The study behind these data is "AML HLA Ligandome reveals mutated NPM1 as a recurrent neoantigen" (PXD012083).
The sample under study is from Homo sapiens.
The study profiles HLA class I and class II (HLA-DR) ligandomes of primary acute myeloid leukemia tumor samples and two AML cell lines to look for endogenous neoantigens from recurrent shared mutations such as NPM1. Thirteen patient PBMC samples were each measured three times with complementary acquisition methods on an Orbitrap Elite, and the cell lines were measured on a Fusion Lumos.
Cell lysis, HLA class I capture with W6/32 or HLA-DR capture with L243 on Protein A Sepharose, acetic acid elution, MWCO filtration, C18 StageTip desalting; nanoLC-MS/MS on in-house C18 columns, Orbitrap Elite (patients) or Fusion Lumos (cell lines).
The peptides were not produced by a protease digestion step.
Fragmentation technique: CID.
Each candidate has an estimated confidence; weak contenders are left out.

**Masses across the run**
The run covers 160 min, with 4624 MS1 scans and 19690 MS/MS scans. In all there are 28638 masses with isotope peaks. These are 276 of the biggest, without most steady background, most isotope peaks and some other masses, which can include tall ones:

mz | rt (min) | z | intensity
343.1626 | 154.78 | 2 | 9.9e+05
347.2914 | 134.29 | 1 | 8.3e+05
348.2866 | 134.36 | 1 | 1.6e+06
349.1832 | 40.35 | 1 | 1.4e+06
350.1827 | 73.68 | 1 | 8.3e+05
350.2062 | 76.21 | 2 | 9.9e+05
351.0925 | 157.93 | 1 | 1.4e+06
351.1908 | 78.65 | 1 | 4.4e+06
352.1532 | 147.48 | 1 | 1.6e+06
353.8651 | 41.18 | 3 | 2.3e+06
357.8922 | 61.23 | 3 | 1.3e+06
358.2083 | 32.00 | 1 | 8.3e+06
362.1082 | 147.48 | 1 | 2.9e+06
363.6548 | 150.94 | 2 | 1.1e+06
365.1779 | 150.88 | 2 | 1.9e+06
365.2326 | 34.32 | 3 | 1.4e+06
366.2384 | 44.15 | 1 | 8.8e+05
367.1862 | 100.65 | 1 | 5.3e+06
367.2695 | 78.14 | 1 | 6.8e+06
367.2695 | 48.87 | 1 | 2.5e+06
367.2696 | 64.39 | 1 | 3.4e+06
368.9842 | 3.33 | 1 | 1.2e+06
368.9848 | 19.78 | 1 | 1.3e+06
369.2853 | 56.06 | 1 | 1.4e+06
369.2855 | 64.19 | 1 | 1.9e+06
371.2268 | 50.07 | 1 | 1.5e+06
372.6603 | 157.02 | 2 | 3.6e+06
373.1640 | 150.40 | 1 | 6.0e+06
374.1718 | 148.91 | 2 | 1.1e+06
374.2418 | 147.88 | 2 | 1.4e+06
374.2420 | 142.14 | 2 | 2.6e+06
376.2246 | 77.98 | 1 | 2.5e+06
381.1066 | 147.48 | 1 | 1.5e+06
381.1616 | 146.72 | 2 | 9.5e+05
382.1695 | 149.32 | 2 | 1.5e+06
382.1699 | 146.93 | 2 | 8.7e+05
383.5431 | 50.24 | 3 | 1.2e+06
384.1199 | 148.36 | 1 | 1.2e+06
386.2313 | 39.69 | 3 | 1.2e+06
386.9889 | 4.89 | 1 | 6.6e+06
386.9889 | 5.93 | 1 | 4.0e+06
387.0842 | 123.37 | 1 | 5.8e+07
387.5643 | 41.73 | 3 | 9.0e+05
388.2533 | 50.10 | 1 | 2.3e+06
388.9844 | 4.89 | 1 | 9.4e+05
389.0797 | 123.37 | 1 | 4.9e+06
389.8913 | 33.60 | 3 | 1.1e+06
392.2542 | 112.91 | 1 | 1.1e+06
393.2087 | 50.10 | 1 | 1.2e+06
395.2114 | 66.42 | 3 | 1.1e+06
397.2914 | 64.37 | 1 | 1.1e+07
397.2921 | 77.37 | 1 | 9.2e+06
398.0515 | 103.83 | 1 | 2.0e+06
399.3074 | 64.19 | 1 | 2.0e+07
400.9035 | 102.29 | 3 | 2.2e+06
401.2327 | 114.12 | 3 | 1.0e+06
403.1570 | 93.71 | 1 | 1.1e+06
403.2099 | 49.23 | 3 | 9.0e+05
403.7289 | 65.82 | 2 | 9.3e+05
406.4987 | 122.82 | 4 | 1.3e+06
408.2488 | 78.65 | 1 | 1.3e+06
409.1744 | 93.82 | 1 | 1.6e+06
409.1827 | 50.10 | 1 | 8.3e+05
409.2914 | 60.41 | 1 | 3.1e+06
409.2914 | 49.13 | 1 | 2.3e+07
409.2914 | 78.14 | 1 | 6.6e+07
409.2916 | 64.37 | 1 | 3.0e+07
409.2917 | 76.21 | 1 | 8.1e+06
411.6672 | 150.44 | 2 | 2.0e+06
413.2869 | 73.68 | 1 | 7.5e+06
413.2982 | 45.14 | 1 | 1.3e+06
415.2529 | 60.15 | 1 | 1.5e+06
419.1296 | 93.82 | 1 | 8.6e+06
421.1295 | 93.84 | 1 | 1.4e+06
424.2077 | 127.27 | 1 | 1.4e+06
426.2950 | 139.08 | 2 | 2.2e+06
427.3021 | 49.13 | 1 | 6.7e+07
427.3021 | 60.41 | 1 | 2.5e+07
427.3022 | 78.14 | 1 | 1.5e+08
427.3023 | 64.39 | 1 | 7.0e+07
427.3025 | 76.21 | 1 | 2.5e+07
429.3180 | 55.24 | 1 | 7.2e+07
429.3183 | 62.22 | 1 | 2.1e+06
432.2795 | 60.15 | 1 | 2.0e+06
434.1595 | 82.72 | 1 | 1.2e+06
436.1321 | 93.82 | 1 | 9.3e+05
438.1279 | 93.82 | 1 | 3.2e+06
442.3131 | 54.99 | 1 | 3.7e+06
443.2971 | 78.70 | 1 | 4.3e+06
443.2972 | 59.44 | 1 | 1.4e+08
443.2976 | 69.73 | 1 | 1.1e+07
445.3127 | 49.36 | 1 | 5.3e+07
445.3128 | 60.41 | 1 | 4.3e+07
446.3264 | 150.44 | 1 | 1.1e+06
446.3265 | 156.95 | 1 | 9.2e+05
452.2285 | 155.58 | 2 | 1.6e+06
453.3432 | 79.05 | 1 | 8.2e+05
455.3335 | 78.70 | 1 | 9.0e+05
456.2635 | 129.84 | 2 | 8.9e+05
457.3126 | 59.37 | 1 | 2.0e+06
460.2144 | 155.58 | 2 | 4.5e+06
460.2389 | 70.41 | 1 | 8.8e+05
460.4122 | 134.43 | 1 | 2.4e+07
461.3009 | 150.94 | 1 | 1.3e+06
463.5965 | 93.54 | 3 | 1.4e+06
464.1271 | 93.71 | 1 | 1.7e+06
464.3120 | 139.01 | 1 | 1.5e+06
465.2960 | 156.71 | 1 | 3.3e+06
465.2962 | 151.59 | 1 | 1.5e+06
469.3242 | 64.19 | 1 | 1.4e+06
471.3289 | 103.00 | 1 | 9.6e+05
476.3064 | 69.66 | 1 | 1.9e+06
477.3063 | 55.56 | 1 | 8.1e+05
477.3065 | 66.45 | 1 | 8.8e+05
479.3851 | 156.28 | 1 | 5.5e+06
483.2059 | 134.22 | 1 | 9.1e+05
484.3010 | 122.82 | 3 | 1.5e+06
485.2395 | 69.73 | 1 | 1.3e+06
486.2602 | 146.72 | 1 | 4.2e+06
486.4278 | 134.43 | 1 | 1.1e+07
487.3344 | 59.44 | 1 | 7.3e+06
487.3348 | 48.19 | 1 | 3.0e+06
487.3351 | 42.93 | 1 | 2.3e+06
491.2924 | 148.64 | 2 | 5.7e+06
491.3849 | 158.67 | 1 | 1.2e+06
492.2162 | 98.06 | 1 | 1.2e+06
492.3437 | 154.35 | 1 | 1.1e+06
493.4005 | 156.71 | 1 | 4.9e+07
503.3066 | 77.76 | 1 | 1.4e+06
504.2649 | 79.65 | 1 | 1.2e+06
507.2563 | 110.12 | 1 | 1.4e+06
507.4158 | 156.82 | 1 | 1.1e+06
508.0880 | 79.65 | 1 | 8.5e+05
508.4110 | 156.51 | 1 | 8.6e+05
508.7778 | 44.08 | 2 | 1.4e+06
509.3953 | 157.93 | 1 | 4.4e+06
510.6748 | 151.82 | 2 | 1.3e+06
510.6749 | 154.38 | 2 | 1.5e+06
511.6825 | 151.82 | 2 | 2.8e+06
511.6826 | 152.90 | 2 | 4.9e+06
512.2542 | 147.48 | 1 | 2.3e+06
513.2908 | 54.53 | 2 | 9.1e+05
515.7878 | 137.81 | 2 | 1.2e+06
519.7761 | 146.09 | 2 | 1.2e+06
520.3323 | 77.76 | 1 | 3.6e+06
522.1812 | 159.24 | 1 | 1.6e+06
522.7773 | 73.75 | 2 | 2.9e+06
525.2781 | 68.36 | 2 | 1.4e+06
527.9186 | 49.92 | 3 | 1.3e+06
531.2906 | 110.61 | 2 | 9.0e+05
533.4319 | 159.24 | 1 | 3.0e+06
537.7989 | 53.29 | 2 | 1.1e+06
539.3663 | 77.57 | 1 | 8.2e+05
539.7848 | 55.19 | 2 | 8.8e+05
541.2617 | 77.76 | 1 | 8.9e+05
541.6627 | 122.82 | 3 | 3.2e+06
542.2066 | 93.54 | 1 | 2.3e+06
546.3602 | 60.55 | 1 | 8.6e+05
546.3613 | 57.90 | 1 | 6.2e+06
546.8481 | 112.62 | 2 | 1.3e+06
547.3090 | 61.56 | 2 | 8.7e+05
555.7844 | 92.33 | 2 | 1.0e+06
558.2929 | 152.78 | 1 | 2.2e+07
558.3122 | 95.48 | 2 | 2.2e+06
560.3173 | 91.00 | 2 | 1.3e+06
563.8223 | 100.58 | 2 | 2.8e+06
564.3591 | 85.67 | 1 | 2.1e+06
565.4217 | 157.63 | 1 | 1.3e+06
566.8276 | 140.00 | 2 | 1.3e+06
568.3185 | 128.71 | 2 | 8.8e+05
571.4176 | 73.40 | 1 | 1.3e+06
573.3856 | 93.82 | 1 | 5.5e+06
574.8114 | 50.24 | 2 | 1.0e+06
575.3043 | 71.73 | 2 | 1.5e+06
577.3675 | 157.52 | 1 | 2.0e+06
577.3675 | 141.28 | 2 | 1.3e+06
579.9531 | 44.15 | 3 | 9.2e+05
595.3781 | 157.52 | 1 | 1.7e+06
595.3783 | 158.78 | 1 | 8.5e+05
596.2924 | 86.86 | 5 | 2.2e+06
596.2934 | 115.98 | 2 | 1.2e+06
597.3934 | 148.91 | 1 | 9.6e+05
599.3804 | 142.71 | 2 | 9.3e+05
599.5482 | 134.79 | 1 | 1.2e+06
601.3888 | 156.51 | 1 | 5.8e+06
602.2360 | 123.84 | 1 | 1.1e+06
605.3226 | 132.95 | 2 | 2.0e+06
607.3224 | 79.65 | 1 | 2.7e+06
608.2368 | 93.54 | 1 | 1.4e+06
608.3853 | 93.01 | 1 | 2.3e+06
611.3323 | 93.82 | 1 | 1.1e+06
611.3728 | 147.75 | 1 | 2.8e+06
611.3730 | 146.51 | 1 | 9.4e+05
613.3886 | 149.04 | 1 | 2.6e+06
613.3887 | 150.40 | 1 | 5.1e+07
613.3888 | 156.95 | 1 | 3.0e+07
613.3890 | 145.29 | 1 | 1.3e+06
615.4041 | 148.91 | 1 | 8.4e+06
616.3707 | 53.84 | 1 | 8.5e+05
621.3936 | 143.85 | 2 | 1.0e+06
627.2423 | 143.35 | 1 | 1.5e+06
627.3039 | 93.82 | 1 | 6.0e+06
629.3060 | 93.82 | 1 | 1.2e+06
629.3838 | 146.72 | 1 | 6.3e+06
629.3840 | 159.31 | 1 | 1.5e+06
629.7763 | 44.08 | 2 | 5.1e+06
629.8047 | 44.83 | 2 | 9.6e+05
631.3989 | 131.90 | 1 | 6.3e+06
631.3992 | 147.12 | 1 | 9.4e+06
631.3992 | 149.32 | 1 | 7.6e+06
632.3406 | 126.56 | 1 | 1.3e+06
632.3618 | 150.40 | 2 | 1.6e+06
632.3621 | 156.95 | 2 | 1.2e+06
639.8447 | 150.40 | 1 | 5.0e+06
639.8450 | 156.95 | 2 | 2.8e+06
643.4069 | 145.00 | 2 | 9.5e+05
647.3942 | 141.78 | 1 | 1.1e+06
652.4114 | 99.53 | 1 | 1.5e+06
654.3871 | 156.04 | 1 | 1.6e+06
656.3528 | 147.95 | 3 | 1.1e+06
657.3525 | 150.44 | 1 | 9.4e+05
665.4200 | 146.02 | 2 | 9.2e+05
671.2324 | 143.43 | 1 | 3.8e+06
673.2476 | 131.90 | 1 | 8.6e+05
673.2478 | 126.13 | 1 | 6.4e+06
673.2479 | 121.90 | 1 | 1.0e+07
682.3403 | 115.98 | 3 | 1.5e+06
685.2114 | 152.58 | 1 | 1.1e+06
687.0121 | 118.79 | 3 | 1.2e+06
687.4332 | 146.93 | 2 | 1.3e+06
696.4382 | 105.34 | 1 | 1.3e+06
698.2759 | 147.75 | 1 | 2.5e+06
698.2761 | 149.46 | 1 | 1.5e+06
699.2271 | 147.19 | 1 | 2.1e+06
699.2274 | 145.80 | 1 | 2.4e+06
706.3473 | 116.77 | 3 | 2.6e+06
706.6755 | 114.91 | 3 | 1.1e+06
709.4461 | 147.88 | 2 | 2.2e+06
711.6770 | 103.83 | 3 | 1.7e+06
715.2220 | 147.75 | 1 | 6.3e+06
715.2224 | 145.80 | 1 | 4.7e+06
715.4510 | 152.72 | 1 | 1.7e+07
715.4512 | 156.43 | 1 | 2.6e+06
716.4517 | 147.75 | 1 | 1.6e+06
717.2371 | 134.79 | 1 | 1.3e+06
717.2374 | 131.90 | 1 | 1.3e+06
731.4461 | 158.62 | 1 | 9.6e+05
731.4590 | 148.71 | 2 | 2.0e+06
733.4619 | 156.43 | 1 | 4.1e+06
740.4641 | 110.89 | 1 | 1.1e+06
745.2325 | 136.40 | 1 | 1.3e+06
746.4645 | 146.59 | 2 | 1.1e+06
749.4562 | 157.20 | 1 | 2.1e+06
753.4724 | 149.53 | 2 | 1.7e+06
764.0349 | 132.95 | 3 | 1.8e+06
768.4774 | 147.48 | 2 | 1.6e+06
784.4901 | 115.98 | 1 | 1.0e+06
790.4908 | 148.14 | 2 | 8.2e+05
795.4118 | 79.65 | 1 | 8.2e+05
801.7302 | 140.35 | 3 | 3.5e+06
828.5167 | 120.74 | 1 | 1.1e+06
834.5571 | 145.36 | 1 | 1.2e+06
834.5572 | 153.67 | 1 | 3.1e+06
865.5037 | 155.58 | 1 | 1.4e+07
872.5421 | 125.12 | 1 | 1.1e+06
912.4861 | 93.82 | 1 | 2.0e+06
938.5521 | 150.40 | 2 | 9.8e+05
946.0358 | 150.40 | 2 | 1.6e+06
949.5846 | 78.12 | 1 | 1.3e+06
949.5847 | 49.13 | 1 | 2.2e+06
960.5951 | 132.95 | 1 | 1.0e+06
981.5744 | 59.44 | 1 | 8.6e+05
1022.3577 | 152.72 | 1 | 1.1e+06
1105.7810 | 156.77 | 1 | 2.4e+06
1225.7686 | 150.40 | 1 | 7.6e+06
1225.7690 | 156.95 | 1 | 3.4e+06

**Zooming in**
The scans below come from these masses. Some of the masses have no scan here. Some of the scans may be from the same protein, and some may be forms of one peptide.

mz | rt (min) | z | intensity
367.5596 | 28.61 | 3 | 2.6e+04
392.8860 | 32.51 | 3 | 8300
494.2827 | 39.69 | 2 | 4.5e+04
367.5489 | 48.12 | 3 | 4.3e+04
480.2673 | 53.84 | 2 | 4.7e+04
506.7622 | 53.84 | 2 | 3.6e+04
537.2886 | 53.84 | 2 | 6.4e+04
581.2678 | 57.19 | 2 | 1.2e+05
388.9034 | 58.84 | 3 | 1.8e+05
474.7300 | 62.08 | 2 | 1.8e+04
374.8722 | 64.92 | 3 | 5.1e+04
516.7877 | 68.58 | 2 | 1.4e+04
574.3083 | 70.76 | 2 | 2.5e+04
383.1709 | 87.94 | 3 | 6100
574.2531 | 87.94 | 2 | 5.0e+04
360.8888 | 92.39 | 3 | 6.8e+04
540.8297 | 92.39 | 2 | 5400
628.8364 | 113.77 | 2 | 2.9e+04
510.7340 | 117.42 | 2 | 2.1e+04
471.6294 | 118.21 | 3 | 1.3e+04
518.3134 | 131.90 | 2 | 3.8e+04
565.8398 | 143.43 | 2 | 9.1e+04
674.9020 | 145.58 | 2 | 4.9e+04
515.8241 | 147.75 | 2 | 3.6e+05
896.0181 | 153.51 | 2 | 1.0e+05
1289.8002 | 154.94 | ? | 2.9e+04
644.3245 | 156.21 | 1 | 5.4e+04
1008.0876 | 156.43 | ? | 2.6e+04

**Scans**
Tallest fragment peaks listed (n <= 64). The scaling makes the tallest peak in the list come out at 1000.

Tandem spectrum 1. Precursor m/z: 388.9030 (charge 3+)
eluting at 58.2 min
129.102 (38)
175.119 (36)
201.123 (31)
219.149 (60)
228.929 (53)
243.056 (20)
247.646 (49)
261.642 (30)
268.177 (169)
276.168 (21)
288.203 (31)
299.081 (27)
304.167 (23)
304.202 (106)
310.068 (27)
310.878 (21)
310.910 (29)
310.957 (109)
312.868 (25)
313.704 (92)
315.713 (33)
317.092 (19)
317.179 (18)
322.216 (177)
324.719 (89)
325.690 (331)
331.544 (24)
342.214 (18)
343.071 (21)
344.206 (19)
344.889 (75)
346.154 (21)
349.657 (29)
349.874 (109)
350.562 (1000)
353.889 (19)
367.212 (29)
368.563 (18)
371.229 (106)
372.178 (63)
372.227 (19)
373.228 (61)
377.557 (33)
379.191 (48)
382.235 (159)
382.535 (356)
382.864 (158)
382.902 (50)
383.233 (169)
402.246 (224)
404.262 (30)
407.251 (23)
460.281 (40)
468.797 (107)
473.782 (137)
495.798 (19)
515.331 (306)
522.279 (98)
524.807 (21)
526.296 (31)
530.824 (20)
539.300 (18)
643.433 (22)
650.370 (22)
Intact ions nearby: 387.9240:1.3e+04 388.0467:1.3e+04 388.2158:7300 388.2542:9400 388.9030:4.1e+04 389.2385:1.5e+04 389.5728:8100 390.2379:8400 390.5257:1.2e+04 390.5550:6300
Assignments: 175.119 [y1], 201.123 [a2], 261.642 [b4²⁺], 288.203 [y2], 312.868 [y7³⁺], 313.704 [y5-NH3²⁺], 317.179 [b5-NH3²⁺], 322.216 [y5²⁺], 325.690 [b5²⁺], 350.562 [y8³⁺], 367.212 [b3-H2O], 373.228 [b6-H2O²⁺], 382.235 [b6²⁺], 382.902 [prec-H2O³⁺], 383.233 [prec-NH3³⁺], 402.246 [y3], 407.251 [internal-LRH], 460.281 [y7-NH3²⁺], 468.797 [y7²⁺], 495.798 [b8²⁺], 515.331 [y4], 522.279 [b4], 650.370 [b5]
Peptide matches: {"DLRHKLNLR": "very high"}
Source protein: ATP-dependent RNA helicase DDX42 (DDX42, Q86XP3)

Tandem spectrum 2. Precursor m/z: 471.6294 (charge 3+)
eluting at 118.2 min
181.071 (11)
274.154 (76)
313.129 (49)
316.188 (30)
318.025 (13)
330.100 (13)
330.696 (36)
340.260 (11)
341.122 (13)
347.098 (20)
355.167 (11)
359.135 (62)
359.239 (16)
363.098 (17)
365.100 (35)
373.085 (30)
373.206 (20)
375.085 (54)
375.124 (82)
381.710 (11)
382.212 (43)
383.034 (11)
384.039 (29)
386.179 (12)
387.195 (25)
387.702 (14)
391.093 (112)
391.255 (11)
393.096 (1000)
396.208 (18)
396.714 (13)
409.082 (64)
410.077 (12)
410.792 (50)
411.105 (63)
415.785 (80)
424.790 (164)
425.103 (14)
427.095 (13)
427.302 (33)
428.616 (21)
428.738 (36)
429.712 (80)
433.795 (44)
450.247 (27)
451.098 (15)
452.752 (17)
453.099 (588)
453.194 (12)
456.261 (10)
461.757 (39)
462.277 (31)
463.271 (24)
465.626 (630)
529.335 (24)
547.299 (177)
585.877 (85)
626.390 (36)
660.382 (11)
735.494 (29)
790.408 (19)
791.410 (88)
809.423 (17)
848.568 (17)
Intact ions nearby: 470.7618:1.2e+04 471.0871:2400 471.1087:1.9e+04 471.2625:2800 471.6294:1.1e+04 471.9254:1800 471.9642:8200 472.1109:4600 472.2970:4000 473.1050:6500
Assignments: 274.154 [y4²⁺], 330.696 [y5²⁺], 340.260 [internal-LLI], 424.790 [b7-H2O²⁺], 428.616 [y10³⁺], 433.795 [b7²⁺], 450.247 [y3], 465.626 [prec-H2O³⁺], 529.335 [y8²⁺], 547.299 [y4], 585.877 [y9²⁺], 660.382 [y5], 735.494 [b6-H2O], 848.568 [b7-H2O]
Peptide matches: {"ELLIRKLPFQR": "very high"}
Source protein: Histone H3.1 (H3C1, P68431) (or a close relative)

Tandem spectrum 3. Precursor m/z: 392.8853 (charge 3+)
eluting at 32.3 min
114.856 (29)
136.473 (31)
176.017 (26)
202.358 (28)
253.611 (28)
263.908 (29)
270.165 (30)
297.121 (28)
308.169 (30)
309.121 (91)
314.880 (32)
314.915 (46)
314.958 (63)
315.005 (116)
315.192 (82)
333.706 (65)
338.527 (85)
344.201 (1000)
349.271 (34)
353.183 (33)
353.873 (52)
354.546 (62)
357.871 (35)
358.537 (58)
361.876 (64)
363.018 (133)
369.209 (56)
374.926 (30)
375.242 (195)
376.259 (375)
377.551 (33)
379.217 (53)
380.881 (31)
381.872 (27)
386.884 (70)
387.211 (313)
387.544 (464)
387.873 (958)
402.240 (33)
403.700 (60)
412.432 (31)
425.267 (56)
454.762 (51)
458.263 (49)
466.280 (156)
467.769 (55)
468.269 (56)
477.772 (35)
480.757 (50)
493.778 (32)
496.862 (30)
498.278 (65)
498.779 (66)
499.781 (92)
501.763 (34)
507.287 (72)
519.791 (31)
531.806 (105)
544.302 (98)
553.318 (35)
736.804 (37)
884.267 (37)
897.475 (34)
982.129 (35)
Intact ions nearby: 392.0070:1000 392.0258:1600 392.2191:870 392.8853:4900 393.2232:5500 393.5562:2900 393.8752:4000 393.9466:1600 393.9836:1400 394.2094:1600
Assignments: 333.706 [y5²⁺], 386.884 [prec-H2O³⁺], 387.211 [prec-NH3³⁺], 402.240 [y6²⁺], 425.267 [y3], 466.280 [y7²⁺], 501.763 [b8²⁺], 531.806 [y8²⁺], 553.318 [y4]
Peptide matches: {"NMKHIQIHR": "high"}
Source protein: Small subunit processome component 20 homolog (UTP20, O75691)

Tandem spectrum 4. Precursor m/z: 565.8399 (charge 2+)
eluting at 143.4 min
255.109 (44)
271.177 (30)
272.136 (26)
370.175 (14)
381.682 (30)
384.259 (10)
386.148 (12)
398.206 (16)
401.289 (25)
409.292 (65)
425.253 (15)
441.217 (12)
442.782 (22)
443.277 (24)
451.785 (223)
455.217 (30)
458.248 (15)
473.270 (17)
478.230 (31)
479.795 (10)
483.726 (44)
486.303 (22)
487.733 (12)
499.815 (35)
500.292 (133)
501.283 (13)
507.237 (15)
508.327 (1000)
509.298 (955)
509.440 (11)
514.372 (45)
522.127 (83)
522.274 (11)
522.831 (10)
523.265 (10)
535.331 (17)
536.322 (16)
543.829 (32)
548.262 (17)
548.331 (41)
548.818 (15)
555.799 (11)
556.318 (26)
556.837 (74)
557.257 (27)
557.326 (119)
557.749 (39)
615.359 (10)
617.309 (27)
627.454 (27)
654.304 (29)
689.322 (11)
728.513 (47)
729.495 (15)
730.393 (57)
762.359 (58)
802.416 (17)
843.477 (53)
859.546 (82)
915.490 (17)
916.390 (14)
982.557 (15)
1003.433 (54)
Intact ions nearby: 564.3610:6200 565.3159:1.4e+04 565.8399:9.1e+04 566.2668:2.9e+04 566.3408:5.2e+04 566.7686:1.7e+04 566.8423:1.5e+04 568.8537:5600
Assignments: 255.109 [b2-NH3], 271.177 [y2-NH3], 272.136 [b2], 384.259 [y3-NH3], 386.148 [b3-NH3], 401.289 [y3], 499.815 [y8-NH3²⁺], 500.292 [b8²⁺], 508.327 [y8²⁺], 514.372 [y4], 556.837 [prec-H2O²⁺], 557.326 [prec-NH3²⁺], 617.309 [b5], 627.454 [y5], 730.393 [b6], 843.477 [b7], 859.546 [y7], 982.557 [b8-NH3]
Peptide matches: {"DRMTLLLRL": "very high"}
Source protein: Centromere protein H (CENPH, Q9H3R5)
Probably mixed in: KSFDFHFGF, charge 2, m/z 566.27; its peaks: 370.175 [y3], 478.230 [b4], 507.237 [y4], 654.304 [y5], 762.359 [b6], 1003.433 [y8]

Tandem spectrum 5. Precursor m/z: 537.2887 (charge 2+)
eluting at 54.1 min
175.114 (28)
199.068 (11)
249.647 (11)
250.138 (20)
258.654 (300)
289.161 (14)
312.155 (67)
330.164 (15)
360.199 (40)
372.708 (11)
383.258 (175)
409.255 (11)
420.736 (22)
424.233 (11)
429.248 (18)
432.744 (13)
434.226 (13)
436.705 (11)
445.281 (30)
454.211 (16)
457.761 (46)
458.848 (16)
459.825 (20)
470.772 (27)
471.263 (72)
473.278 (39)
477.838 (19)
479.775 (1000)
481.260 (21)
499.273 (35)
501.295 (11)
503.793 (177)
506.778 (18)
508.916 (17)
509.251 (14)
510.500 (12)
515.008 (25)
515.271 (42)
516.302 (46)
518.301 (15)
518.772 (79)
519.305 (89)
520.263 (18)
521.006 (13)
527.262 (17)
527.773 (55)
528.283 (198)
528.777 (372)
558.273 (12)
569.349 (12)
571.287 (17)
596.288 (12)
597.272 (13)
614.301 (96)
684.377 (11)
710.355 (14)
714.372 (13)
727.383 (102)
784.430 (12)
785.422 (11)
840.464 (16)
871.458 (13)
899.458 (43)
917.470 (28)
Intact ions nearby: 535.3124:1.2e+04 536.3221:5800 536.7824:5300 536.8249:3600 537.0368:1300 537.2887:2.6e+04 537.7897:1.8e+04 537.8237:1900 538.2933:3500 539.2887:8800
Assignments: 199.068 [b2-H2O], 250.138 [y4-NH3²⁺], 258.654 [y4²⁺], 312.155 [b3-H2O], 330.164 [b3], 360.199 [y3], 372.708 [y6²⁺], 420.736 [y7-NH3²⁺], 429.248 [y7²⁺], 499.273 [y4-NH3], 516.302 [y4], 528.283 [prec-H2O²⁺], 528.777 [prec-NH3²⁺], 558.273 [b5], 714.372 [b6], 727.383 [y6-NH3], 840.464 [y7-NH3], 871.458 [a8], 899.458 [b8]
Peptide matches: {"SELVERGQR": "very high"}
Source protein: Long-chain-fatty-acid--CoA ligase 1 (ACSL1, P33121)

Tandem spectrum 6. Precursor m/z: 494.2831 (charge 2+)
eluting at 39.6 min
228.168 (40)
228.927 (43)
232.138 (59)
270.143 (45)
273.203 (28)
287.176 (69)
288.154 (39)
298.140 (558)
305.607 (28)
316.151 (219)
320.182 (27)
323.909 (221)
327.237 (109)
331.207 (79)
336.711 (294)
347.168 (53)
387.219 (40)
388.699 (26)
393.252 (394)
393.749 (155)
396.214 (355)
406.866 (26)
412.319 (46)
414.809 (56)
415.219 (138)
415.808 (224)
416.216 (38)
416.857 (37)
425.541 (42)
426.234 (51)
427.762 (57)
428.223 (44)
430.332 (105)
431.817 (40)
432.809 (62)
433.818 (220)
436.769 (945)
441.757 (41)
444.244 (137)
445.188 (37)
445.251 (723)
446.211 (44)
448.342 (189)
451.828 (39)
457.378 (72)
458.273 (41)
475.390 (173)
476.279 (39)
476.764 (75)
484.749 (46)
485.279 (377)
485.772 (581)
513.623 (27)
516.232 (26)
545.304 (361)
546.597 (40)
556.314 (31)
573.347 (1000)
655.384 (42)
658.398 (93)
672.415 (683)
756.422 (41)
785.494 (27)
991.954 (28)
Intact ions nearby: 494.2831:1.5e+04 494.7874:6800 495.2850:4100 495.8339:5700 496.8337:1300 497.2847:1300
Assignments: 228.168 [internal-VK], 232.138 [y2], 287.176 [y5²⁺], 288.154 [a3], 298.140 [b3-H2O], 316.151 [b3], 331.207 [y3], 336.711 [y6²⁺], 393.252 [y7²⁺], 415.219 [b4], 427.762 [y8-H2O²⁺], 428.223 [y4-NH3], 436.769 [y8²⁺], 445.251 [y4], 485.279 [prec-H2O²⁺], 485.772 [prec-NH3²⁺], 556.314 [y5-NH3], 573.347 [y5], 655.384 [y6-NH3], 672.415 [y6], 756.422 [b7], 785.494 [y7]
Peptide matches: {"DSIVKNVGR": "very high"}
Source protein: Pre-mRNA cleavage complex 2 protein Pcf11 (PCF11, O94913)

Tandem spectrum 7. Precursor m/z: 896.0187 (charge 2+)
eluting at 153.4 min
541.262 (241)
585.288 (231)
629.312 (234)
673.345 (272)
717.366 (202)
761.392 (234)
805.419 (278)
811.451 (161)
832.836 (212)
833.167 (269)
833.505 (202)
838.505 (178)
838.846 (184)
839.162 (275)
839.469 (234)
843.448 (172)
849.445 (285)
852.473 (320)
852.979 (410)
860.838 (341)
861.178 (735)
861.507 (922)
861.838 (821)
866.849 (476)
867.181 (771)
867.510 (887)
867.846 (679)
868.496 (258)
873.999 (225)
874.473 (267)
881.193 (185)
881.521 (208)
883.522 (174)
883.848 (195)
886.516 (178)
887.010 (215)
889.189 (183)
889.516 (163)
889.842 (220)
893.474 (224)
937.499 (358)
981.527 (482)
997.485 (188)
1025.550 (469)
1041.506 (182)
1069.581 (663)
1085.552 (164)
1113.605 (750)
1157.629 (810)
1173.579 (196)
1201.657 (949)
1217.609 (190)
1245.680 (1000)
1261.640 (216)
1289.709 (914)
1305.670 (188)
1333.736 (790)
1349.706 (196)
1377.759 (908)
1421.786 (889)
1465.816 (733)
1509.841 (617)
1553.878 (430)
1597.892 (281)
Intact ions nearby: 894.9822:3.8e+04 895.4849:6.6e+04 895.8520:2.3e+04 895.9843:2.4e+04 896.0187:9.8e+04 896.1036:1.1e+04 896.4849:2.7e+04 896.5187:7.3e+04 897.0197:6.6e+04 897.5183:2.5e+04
Assignments: none
Peptide matches: unidentified

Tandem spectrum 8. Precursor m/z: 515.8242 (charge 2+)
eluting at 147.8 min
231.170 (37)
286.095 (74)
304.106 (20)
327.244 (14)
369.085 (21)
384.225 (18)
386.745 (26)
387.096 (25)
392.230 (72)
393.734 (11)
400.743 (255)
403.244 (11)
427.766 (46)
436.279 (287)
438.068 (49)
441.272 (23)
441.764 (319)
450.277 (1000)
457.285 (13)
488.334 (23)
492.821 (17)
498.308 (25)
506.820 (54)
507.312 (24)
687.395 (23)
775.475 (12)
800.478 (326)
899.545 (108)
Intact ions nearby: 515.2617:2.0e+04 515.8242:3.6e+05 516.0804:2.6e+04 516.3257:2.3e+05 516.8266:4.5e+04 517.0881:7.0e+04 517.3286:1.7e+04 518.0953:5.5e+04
Assignments: 231.170 [y2], 384.225 [internal-GNLV], 392.230 [b7-NH3²⁺], 400.743 [b7²⁺], 403.244 [b3], 441.272 [y4-NH3], 441.764 [b8-NH3²⁺], 450.277 [b8²⁺], 506.820 [prec-H2O²⁺], 507.312 [prec-NH3²⁺], 687.395 [b6], 775.475 [y7], 800.478 [b7], 899.545 [b8]
Peptide matches: {"VRFLGNLVL": "very high"}
Source protein: Ras-related GTP-binding protein A (RRAGA, Q7L523) (or a close relative)

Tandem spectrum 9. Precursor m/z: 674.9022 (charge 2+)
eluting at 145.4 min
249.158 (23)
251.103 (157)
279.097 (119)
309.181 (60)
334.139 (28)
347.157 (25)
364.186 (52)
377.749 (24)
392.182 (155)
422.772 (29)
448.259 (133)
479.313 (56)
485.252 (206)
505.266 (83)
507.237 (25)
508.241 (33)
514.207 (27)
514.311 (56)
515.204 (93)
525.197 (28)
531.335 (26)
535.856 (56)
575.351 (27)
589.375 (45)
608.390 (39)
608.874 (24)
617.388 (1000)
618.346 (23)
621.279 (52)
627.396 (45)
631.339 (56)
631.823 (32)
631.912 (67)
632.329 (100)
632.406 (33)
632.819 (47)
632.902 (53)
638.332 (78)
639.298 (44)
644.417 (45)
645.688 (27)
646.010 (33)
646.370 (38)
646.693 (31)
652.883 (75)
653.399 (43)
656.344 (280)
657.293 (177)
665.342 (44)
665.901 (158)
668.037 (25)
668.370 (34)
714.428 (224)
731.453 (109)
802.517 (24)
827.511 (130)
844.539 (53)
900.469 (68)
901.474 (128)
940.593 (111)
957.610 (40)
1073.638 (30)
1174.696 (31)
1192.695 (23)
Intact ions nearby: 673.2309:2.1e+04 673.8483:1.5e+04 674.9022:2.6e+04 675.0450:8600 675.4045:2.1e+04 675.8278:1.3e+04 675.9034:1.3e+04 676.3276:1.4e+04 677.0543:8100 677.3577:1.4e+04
Assignments: 251.103 [a2], 279.097 [b2], 364.186 [a3], 392.182 [b3], 422.772 [y7²⁺], 479.313 [y8²⁺], 505.266 [b4], 514.311 [y4-NH3], 531.335 [y4], 535.856 [y9²⁺], 608.874 [y10-NH3²⁺], 617.388 [y10²⁺], 618.346 [b5], 627.396 [y5-NH3], 644.417 [y5], 665.901 [prec-H2O²⁺], 714.428 [y6-NH3], 731.453 [y6], 827.511 [y7-NH3], 844.539 [y7], 940.593 [y8-NH3], 1073.638 [b9]
Peptide matches: {"DYILLSLVRTR": "very high"}
Source protein: RNA helicase aquarius (AQR, O60306)

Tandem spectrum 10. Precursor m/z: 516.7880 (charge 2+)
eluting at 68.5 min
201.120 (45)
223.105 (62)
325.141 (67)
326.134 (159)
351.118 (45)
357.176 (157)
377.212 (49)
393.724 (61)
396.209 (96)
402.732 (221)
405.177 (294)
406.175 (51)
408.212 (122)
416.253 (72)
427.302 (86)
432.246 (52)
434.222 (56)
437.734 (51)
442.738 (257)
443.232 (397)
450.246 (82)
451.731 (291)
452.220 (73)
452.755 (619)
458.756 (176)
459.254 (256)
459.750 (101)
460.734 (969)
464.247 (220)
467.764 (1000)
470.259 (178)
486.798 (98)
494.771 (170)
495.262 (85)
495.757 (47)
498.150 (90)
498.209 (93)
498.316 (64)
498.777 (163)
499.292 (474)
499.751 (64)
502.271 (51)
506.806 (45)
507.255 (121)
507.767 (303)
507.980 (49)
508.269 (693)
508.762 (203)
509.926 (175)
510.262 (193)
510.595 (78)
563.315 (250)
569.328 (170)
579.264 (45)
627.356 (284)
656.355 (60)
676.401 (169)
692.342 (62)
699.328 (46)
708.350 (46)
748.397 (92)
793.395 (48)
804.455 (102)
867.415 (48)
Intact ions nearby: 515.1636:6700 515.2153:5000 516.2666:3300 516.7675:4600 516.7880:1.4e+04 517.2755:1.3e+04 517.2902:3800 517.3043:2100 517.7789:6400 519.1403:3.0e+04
Assignments: 201.120 [a2], 357.176 [b3], 377.212 [y3], 393.724 [y7-H2O²⁺], 402.732 [y7²⁺], 464.247 [y4], 470.259 [b4], 508.269 [prec-NH3²⁺], 563.315 [y5], 569.328 [b5], 656.355 [b6], 676.401 [y6], 804.455 [y7]
Peptide matches: {"DIQIVSTTR": "very high"}
Source protein: Nuclear pore membrane glycoprotein 210 (NUP210, Q8TEM1)

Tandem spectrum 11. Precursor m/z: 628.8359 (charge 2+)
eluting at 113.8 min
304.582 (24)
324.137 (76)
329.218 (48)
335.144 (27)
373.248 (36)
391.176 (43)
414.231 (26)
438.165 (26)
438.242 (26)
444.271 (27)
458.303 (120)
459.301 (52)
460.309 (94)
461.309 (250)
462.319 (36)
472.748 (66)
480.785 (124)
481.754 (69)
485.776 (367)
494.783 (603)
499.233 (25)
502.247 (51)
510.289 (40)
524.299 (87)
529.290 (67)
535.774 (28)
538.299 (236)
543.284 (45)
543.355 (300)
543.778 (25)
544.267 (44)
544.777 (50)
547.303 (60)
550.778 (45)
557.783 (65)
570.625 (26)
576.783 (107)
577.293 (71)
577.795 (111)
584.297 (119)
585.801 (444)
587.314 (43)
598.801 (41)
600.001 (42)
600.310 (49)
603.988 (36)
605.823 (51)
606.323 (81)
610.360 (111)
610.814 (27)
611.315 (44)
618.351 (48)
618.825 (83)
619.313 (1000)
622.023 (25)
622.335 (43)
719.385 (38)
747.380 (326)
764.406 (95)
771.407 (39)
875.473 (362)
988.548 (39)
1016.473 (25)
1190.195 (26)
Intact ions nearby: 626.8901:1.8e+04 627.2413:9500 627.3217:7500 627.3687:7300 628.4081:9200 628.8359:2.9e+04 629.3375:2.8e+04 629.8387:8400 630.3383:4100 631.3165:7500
Assignments: 329.218 [internal-KIS], 438.242 [b8²⁺], 485.776 [b9-H2O²⁺], 494.783 [b9²⁺], 510.289 [y4], 529.290 [b10-H2O²⁺], 538.299 [b10²⁺], 543.284 [b5], 550.778 [y10²⁺], 600.310 [b6], 719.385 [a7], 747.380 [b7], 771.407 [y7], 875.473 [b8], 988.548 [b9]
Peptide matches: {"RSLEGGFKISY": "very high"}
Source protein: Pogo transposable element with ZNF domain (POGZ, Q7Z3K3)

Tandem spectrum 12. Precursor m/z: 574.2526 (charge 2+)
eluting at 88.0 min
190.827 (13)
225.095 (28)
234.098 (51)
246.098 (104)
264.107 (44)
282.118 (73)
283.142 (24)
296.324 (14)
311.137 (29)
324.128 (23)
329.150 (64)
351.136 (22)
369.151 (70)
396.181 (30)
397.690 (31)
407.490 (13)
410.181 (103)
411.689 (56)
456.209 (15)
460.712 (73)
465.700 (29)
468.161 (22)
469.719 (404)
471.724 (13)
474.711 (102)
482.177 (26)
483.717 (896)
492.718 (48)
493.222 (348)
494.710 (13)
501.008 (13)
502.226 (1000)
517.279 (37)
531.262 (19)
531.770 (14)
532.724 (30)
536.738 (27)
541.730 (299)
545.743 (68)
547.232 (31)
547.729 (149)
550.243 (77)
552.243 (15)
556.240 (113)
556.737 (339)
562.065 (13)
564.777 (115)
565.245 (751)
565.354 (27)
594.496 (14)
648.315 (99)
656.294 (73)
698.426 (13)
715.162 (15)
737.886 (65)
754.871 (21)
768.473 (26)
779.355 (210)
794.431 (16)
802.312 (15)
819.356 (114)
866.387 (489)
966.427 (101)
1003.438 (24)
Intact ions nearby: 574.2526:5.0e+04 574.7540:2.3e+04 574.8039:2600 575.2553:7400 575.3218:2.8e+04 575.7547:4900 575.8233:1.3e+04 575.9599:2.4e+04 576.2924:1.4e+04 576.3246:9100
Assignments: 264.107 [b3-H2O], 282.118 [b3], 311.137 [y2-H2O], 329.150 [y2], 369.151 [b4], 410.181 [b7²⁺], 474.711 [b8-H2O²⁺], 482.177 [b5-H2O], 483.717 [b8²⁺], 493.222 [y7-H2O²⁺], 502.226 [y7²⁺], 536.738 [y8-H2O²⁺], 545.743 [y8²⁺], 565.245 [prec-H2O²⁺], 648.315 [y4], 656.294 [b6], 779.355 [y5], 819.356 [b7], 866.387 [y6], 966.427 [b8], 1003.438 [y7]
Peptide matches: {"GSHSMRYFY": "very high"}
Source protein: HLA class I histocompatibility antigen, B alpha chain (HLA-B, P01889)

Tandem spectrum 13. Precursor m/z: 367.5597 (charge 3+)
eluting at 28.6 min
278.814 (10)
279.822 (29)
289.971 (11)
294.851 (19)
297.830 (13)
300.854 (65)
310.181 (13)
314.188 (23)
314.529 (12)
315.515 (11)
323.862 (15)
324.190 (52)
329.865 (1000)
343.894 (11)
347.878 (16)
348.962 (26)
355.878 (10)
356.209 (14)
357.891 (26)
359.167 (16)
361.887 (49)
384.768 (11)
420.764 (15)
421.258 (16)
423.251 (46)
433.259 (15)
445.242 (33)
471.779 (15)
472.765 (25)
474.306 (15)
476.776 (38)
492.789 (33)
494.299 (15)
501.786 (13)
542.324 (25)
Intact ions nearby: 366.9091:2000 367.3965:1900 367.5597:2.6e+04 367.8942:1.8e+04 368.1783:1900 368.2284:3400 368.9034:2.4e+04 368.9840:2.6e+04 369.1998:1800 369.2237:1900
Assignments: 314.188 [b5²⁺], 361.887 [prec-NH3³⁺], 423.251 [y7²⁺], 433.259 [b7-NH3²⁺], 474.306 [y4], 476.776 [b8-NH3²⁺], 492.789 [y8-NH3²⁺]
Peptide matches: {"VRSQRVRSL": "high"}
Source protein: Striatin-3 (STRN3, Q13033)

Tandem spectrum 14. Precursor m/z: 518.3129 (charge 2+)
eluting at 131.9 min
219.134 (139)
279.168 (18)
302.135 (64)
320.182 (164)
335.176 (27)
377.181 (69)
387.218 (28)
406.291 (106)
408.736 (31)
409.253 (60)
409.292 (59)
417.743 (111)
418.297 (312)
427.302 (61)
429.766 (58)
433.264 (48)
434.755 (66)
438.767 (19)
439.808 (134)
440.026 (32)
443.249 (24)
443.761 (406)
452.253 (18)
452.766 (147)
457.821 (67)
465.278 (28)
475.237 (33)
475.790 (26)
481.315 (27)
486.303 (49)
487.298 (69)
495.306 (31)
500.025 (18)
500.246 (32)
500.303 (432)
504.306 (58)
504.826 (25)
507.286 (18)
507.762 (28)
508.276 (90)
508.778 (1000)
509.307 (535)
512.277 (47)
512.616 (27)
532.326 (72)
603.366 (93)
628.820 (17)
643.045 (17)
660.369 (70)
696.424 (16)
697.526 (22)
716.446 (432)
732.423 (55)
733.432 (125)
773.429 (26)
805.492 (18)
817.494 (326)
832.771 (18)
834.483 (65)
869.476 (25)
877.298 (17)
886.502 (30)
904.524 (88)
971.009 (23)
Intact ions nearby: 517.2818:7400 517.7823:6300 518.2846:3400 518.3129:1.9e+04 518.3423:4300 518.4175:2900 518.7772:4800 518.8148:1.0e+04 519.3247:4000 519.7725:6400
Assignments: 219.134 [y2], 320.182 [y3], 409.253 [b7²⁺], 443.761 [b8-H2O²⁺], 452.766 [b8²⁺], 504.306 [y5], 509.307 [prec-H2O²⁺], 532.326 [b4], 603.366 [b5], 716.446 [b6], 817.494 [b7], 886.502 [b8-H2O], 904.524 [b8]
Peptide matches: {"IRYVALTSL": "very high"}
Source protein: AP-1 complex subunit gamma-like 2 (AP1G2, O75843) (or a close relative)

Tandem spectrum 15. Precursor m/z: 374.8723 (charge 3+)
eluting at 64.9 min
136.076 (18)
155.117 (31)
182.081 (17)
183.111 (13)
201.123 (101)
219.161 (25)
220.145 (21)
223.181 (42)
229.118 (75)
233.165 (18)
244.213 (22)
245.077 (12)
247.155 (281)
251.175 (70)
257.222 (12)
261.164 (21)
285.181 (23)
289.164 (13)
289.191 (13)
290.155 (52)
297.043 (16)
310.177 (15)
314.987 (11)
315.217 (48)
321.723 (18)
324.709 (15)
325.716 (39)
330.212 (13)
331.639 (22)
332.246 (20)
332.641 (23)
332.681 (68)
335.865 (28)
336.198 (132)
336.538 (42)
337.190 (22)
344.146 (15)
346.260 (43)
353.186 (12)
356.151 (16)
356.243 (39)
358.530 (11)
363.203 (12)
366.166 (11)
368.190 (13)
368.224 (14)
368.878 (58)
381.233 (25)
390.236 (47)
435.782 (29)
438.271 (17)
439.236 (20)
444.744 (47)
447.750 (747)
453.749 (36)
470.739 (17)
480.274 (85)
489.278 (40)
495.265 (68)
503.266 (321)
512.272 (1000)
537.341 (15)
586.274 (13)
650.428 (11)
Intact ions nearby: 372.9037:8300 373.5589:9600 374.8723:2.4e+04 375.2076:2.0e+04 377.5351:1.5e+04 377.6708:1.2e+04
Assignments: 136.076 [immonium Y], 182.081 [y1], 201.123 [a2], 229.118 [b2], 245.077 [internal-ED], 310.177 [y2], 325.716 [y5²⁺], 344.146 [b3], 381.233 [y6-H2O²⁺], 390.236 [y6²⁺], 438.271 [y3], 439.236 [y7-NH3²⁺], 447.750 [y7²⁺], 503.266 [y8-H2O²⁺], 512.272 [y8²⁺], 537.341 [y4], 586.274 [b5], 650.428 [y5]
Peptide matches: {"VEDELVKKY": "very high"}
Source protein: Tyrosine-protein kinase BAZ1B (BAZ1B, Q9UIG0)

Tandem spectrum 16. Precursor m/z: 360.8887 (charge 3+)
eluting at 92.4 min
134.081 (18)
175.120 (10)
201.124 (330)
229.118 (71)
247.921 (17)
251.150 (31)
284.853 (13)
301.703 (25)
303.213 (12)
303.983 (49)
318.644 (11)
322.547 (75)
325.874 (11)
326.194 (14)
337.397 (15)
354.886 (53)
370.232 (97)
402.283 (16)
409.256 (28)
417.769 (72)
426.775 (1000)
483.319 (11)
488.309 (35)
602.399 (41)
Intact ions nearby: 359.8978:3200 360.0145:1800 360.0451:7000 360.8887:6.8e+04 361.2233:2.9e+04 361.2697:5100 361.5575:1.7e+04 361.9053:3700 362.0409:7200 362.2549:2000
Assignments: 175.120 [y1], 201.124 [a2], 229.118 [b2], 251.150 [internal-LH], 284.853 [y7³⁺], 301.703 [y5²⁺], 303.213 [y2], 322.547 [y8³⁺], 354.886 [prec-H2O³⁺], 370.232 [y6²⁺], 402.283 [y3], 417.769 [y7-H2O²⁺], 426.775 [y7²⁺], 483.319 [y8²⁺], 602.399 [y5]
Peptide matches: {"DILHSIVKR": "very high"}
Source protein: 26S proteasome non-ATPase regulatory subunit 11 (PSMD11, O00231)

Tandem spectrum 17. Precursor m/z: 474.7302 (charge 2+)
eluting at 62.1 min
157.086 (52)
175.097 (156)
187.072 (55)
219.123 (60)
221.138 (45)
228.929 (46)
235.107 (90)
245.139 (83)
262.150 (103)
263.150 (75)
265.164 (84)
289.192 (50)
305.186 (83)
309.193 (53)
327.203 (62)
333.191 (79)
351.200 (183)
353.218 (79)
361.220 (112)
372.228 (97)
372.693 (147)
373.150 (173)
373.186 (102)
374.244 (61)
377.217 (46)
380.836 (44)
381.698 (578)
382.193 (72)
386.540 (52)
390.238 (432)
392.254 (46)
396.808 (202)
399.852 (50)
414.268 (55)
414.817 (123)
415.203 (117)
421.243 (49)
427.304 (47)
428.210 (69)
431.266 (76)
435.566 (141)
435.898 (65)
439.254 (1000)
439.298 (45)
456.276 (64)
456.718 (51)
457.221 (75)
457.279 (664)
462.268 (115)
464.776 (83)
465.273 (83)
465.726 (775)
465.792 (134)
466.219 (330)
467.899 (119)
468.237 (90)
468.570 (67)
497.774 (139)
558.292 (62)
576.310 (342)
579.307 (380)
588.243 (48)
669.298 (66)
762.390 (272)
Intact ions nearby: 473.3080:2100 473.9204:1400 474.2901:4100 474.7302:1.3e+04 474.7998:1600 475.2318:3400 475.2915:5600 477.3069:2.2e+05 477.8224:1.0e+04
Assignments: 187.072 [b2], 262.150 [y2], 361.220 [y3], 372.693 [y6-H2O²⁺], 373.150 [b3], 373.186 [y6-NH3²⁺], 381.698 [y6²⁺], 462.268 [y4], 465.726 [prec-H2O²⁺], 466.219 [prec-NH3²⁺], 558.292 [y5-H2O], 576.310 [y5], 588.243 [b5], 669.298 [b6-H2O], 762.390 [y6]
Peptide matches: {"DAWNTVSR": "very high"}
Source protein: Mitochondrial import inner membrane translocase subunit Tim13 (TIMM13, Q9Y5L4)

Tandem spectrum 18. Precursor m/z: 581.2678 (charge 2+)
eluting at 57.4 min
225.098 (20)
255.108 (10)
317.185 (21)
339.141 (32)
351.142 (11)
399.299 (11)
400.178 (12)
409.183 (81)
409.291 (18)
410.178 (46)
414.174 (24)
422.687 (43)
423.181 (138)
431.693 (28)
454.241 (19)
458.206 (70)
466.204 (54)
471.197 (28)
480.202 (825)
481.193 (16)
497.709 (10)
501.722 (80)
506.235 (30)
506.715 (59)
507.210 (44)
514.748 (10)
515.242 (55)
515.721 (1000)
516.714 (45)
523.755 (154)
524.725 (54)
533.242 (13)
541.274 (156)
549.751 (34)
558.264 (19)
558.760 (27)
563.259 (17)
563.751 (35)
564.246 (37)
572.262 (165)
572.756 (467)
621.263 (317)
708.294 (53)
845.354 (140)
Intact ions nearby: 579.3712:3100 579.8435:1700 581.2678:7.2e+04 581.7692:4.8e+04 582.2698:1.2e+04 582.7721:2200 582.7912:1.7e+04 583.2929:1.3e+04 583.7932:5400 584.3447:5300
Assignments: 225.098 [internal-SH], 255.108 [b2-NH3], 317.185 [y3], 339.141 [internal-SHN], 410.178 [internal-SHNA], 414.174 [b7-H2O²⁺], 423.181 [b7²⁺], 454.241 [y4], 471.197 [b8-H2O²⁺], 480.202 [b8²⁺], 506.235 [b4], 506.715 [b9-H2O²⁺], 507.210 [b9-NH3²⁺], 514.748 [y9-H2O²⁺], 515.242 [y9-NH3²⁺], 515.721 [b9²⁺], 523.755 [y9²⁺], 541.274 [y5], 572.262 [prec-H2O²⁺], 572.756 [prec-NH3²⁺], 621.263 [b5], 708.294 [b6], 845.354 [b7]
Peptide matches: {"DRFSDSHNAL": "very high"}
Source protein: Nuclear pore membrane glycoprotein 210 (NUP210, Q8TEM1)

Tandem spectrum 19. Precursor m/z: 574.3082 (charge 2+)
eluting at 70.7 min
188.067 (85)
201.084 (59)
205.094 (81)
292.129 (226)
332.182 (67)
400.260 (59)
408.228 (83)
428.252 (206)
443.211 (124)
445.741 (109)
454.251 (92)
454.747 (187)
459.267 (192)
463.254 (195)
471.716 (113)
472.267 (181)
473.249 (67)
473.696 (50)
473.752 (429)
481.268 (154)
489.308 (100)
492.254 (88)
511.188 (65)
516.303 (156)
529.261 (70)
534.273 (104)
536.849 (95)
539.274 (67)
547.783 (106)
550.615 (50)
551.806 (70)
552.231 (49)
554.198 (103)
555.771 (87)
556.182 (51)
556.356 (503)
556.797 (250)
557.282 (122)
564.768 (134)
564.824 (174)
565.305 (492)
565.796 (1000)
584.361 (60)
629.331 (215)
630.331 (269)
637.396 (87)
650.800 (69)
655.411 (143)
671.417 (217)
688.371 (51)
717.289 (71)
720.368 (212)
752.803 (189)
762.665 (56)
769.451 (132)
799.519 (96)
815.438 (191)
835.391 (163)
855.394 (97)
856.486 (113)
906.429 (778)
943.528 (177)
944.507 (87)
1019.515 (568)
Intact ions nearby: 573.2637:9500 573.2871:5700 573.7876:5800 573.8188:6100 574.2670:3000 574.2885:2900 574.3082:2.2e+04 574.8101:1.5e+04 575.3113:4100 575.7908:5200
Assignments: 205.094 [y1], 292.129 [y2], 428.252 [b4], 463.254 [b9-H2O²⁺], 472.267 [b9²⁺], 556.356 [b5], 565.305 [prec-H2O²⁺], 565.796 [prec-NH3²⁺], 637.396 [b6-H2O], 655.411 [b6], 720.368 [y6], 769.451 [b7], 835.391 [y7], 856.486 [b8], 906.429 [y8], 943.528 [b9], 1019.515 [y9]
Peptide matches: {"KLADKVNSSW": "very high"}
Source protein: Pyridoxal phosphate homeostasis protein (PLPBP, O94903)
Probably mixed in: DTMKVLGVQR, charge 2, m/z 573.82; its peaks: 459.267 [y4], 671.417 [y6], 688.371 [b6], 799.519 [y7]

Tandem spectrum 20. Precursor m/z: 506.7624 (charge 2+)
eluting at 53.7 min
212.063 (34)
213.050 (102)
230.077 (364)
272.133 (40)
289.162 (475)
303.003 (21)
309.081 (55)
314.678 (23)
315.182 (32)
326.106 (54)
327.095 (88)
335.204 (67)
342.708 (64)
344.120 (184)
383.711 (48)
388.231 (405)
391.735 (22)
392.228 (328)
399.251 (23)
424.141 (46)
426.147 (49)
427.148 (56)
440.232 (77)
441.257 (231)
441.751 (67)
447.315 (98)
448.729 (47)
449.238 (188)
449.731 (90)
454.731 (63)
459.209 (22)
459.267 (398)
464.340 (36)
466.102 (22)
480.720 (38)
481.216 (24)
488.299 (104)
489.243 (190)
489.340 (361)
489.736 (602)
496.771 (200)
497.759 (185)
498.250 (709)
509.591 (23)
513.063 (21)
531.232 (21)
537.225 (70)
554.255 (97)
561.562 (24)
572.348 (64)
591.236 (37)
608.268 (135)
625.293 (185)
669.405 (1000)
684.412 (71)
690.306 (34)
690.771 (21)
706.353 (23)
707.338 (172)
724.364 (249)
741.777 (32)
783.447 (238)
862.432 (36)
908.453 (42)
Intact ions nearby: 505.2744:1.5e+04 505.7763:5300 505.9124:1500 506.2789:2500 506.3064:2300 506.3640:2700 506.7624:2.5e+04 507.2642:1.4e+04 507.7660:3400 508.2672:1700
Assignments: 213.050 [b2-NH3], 230.077 [b2], 272.133 [y2-NH3], 289.162 [y2], 326.106 [b3-H2O], 327.095 [b3-NH3], 335.204 [y6²⁺], 344.120 [b3], 383.711 [y7-NH3²⁺], 388.231 [y3], 392.228 [y7²⁺], 424.141 [b4-NH3], 441.257 [y4-H2O], 459.267 [y4], 497.759 [prec-H2O²⁺], 498.250 [prec-NH3²⁺], 537.225 [b5-NH3], 554.255 [b5], 572.348 [y5], 608.268 [b6-NH3], 625.293 [b6], 669.405 [y6], 706.353 [b7-H2O], 707.338 [b7-NH3], 724.364 [b7], 783.447 [y7]
Peptide matches: {"DNNPLAVNR": "very high"}
Source protein: tRNA (guanine(6)-N(2))-methyltransferase THUMP3 (THUMPD3, Q9BV44)

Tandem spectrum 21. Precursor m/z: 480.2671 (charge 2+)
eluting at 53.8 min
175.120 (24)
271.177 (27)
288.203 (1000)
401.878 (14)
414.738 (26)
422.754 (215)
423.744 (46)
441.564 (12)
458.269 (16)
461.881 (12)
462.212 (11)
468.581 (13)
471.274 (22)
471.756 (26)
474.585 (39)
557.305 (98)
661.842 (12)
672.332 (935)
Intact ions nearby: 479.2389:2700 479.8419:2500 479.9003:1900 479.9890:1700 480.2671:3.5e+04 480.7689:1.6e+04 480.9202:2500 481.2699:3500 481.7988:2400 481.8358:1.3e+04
Assignments: 175.120 [y1], 271.177 [y2-NH3], 288.203 [y2], 471.756 [prec-NH3²⁺], 557.305 [b5], 672.332 [b6]
Peptide matches: {"IRDATDLR": "high"}
Source protein: Inactive phospholipase C-like protein 2 (PLCL2, Q9UPR0)

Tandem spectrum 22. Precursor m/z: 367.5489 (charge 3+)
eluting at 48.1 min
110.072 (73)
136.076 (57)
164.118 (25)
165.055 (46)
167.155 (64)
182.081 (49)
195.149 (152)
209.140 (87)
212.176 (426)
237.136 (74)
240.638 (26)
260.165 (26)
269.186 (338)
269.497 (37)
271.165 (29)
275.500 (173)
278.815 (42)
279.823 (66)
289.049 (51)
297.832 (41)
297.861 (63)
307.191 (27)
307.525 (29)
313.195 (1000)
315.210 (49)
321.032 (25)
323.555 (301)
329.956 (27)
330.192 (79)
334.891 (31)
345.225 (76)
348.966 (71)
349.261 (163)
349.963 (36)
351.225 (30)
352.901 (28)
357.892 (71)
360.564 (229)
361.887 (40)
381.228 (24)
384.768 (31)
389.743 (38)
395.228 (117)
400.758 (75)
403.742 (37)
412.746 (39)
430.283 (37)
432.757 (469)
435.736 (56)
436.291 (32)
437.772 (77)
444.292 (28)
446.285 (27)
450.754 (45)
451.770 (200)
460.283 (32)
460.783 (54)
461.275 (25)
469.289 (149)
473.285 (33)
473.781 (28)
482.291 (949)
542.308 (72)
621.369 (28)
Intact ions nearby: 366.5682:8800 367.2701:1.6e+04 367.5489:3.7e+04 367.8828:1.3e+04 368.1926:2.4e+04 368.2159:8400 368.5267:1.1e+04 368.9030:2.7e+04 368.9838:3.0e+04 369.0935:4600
Assignments: 110.072 [immonium H], 136.076 [immonium Y], 182.081 [y1], 209.140 [a2], 237.136 [b2], 240.638 [b4²⁺], 395.228 [b7-NH3²⁺], 403.742 [b7²⁺], 432.757 [y7²⁺], 451.770 [b8-NH3²⁺], 460.283 [b8²⁺], 473.285 [y8-H2O²⁺], 473.781 [y8-NH3²⁺], 482.291 [y8²⁺], 621.369 [y5]
Peptide matches: {"HVSRVRALY": "very high"}
Source protein: Succinate dehydrogenase assembly factor 3, mitochondrial (SDHAF3, Q9NRP4)

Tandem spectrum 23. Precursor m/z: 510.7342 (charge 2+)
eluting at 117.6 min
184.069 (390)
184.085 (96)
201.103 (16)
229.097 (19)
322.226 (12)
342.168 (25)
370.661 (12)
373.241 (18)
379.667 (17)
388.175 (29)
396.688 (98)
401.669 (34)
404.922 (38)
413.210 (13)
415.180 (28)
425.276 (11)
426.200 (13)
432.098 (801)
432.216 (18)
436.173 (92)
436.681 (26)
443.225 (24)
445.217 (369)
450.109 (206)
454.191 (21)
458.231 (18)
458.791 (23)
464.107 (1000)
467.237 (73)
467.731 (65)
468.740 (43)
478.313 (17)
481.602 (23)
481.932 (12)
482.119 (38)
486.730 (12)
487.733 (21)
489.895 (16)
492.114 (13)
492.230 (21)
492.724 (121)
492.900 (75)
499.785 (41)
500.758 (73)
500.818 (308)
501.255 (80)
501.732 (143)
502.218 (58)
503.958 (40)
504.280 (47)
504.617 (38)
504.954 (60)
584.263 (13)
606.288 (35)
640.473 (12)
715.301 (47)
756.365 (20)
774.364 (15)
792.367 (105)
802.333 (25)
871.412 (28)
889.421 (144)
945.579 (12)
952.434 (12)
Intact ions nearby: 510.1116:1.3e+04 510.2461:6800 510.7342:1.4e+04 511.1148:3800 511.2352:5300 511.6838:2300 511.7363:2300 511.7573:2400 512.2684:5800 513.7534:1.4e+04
Assignments: 201.103 [a2], 396.688 [y6²⁺], 401.669 [b6²⁺], 415.180 [b3], 443.225 [y4], 445.217 [y7²⁺], 501.732 [prec-H2O²⁺], 502.218 [prec-NH3²⁺], 584.263 [internal-PWYH], 606.288 [y5], 715.301 [b5], 774.364 [y6-H2O], 792.367 [y6], 802.333 [b6], 871.412 [y7-H2O], 889.421 [y7]
Peptide matches: {"MPWYHSSL": "very high"}
Source protein: Tyrosine-protein kinase ZAP-70 (ZAP70, P43403)

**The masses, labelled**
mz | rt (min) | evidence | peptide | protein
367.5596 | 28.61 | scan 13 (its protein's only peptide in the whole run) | VRSQRVRSL | STRN3 (rests on one peptide)
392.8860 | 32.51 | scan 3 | NMKHIQIHR | UTP20
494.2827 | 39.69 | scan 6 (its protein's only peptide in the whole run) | DSIVKNVGR | PCF11 (rests on one peptide)
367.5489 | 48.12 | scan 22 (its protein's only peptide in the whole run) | HVSRVRALY | SDHAF3 (rests on one peptide)
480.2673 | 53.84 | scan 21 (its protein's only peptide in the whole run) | IRDATDLR | PLCL2 (rests on one peptide)
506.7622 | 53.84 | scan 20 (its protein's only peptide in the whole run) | DNNPLAVNR | THUMPD3 (rests on one peptide)
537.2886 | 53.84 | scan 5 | SELVERGQR | ACSL1
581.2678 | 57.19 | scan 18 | DRFSDSHNAL | NUP210
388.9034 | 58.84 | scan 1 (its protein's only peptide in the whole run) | DLRHKLNLR | DDX42 (rests on one peptide)
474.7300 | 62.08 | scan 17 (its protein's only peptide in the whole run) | DAWNTVSR | TIMM13 (rests on one peptide)
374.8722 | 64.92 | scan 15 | VEDELVKKY | BAZ1B
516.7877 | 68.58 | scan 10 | DIQIVSTTR | NUP210
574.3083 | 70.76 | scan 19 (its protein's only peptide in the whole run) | KLADKVNSSW | PLPBP (rests on one peptide)
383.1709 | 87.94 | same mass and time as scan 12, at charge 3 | GSHSMRYFY | HLA-B
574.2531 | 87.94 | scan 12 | GSHSMRYFY | HLA-B
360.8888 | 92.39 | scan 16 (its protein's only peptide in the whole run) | DILHSIVKR | PSMD11 (rests on one peptide)
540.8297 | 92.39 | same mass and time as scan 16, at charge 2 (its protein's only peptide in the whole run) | DILHSIVKR | PSMD11 (rests on one peptide)
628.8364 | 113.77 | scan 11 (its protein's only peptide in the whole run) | RSLEGGFKISY | POGZ (rests on one peptide)
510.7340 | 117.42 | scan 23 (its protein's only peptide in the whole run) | MPWYHSSL | ZAP70 (rests on one peptide)
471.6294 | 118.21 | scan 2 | ELLIRKLPFQR | H3C1 (or a close relative)
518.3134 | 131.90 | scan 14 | IRYVALTSL | AP1G2 (or a close relative)
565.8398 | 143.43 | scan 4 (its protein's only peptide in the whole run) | DRMTLLLRL | CENPH (rests on one peptide)
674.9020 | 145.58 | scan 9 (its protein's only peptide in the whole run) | DYILLSLVRTR | AQR (rests on one peptide)
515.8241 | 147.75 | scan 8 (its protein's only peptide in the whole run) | VRFLGNLVL | RRAGA (or a close relative) (rests on one peptide)
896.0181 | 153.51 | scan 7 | unknown | -
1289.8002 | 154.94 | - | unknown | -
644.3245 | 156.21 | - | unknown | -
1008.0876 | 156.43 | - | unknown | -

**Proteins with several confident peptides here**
- Scans 10 and 18: 2 peptides of Nuclear pore membrane glycoprotein 210 (NUP210, Q8TEM1). These scans cover residues 118-126 and 168-177 of its 1887 residues.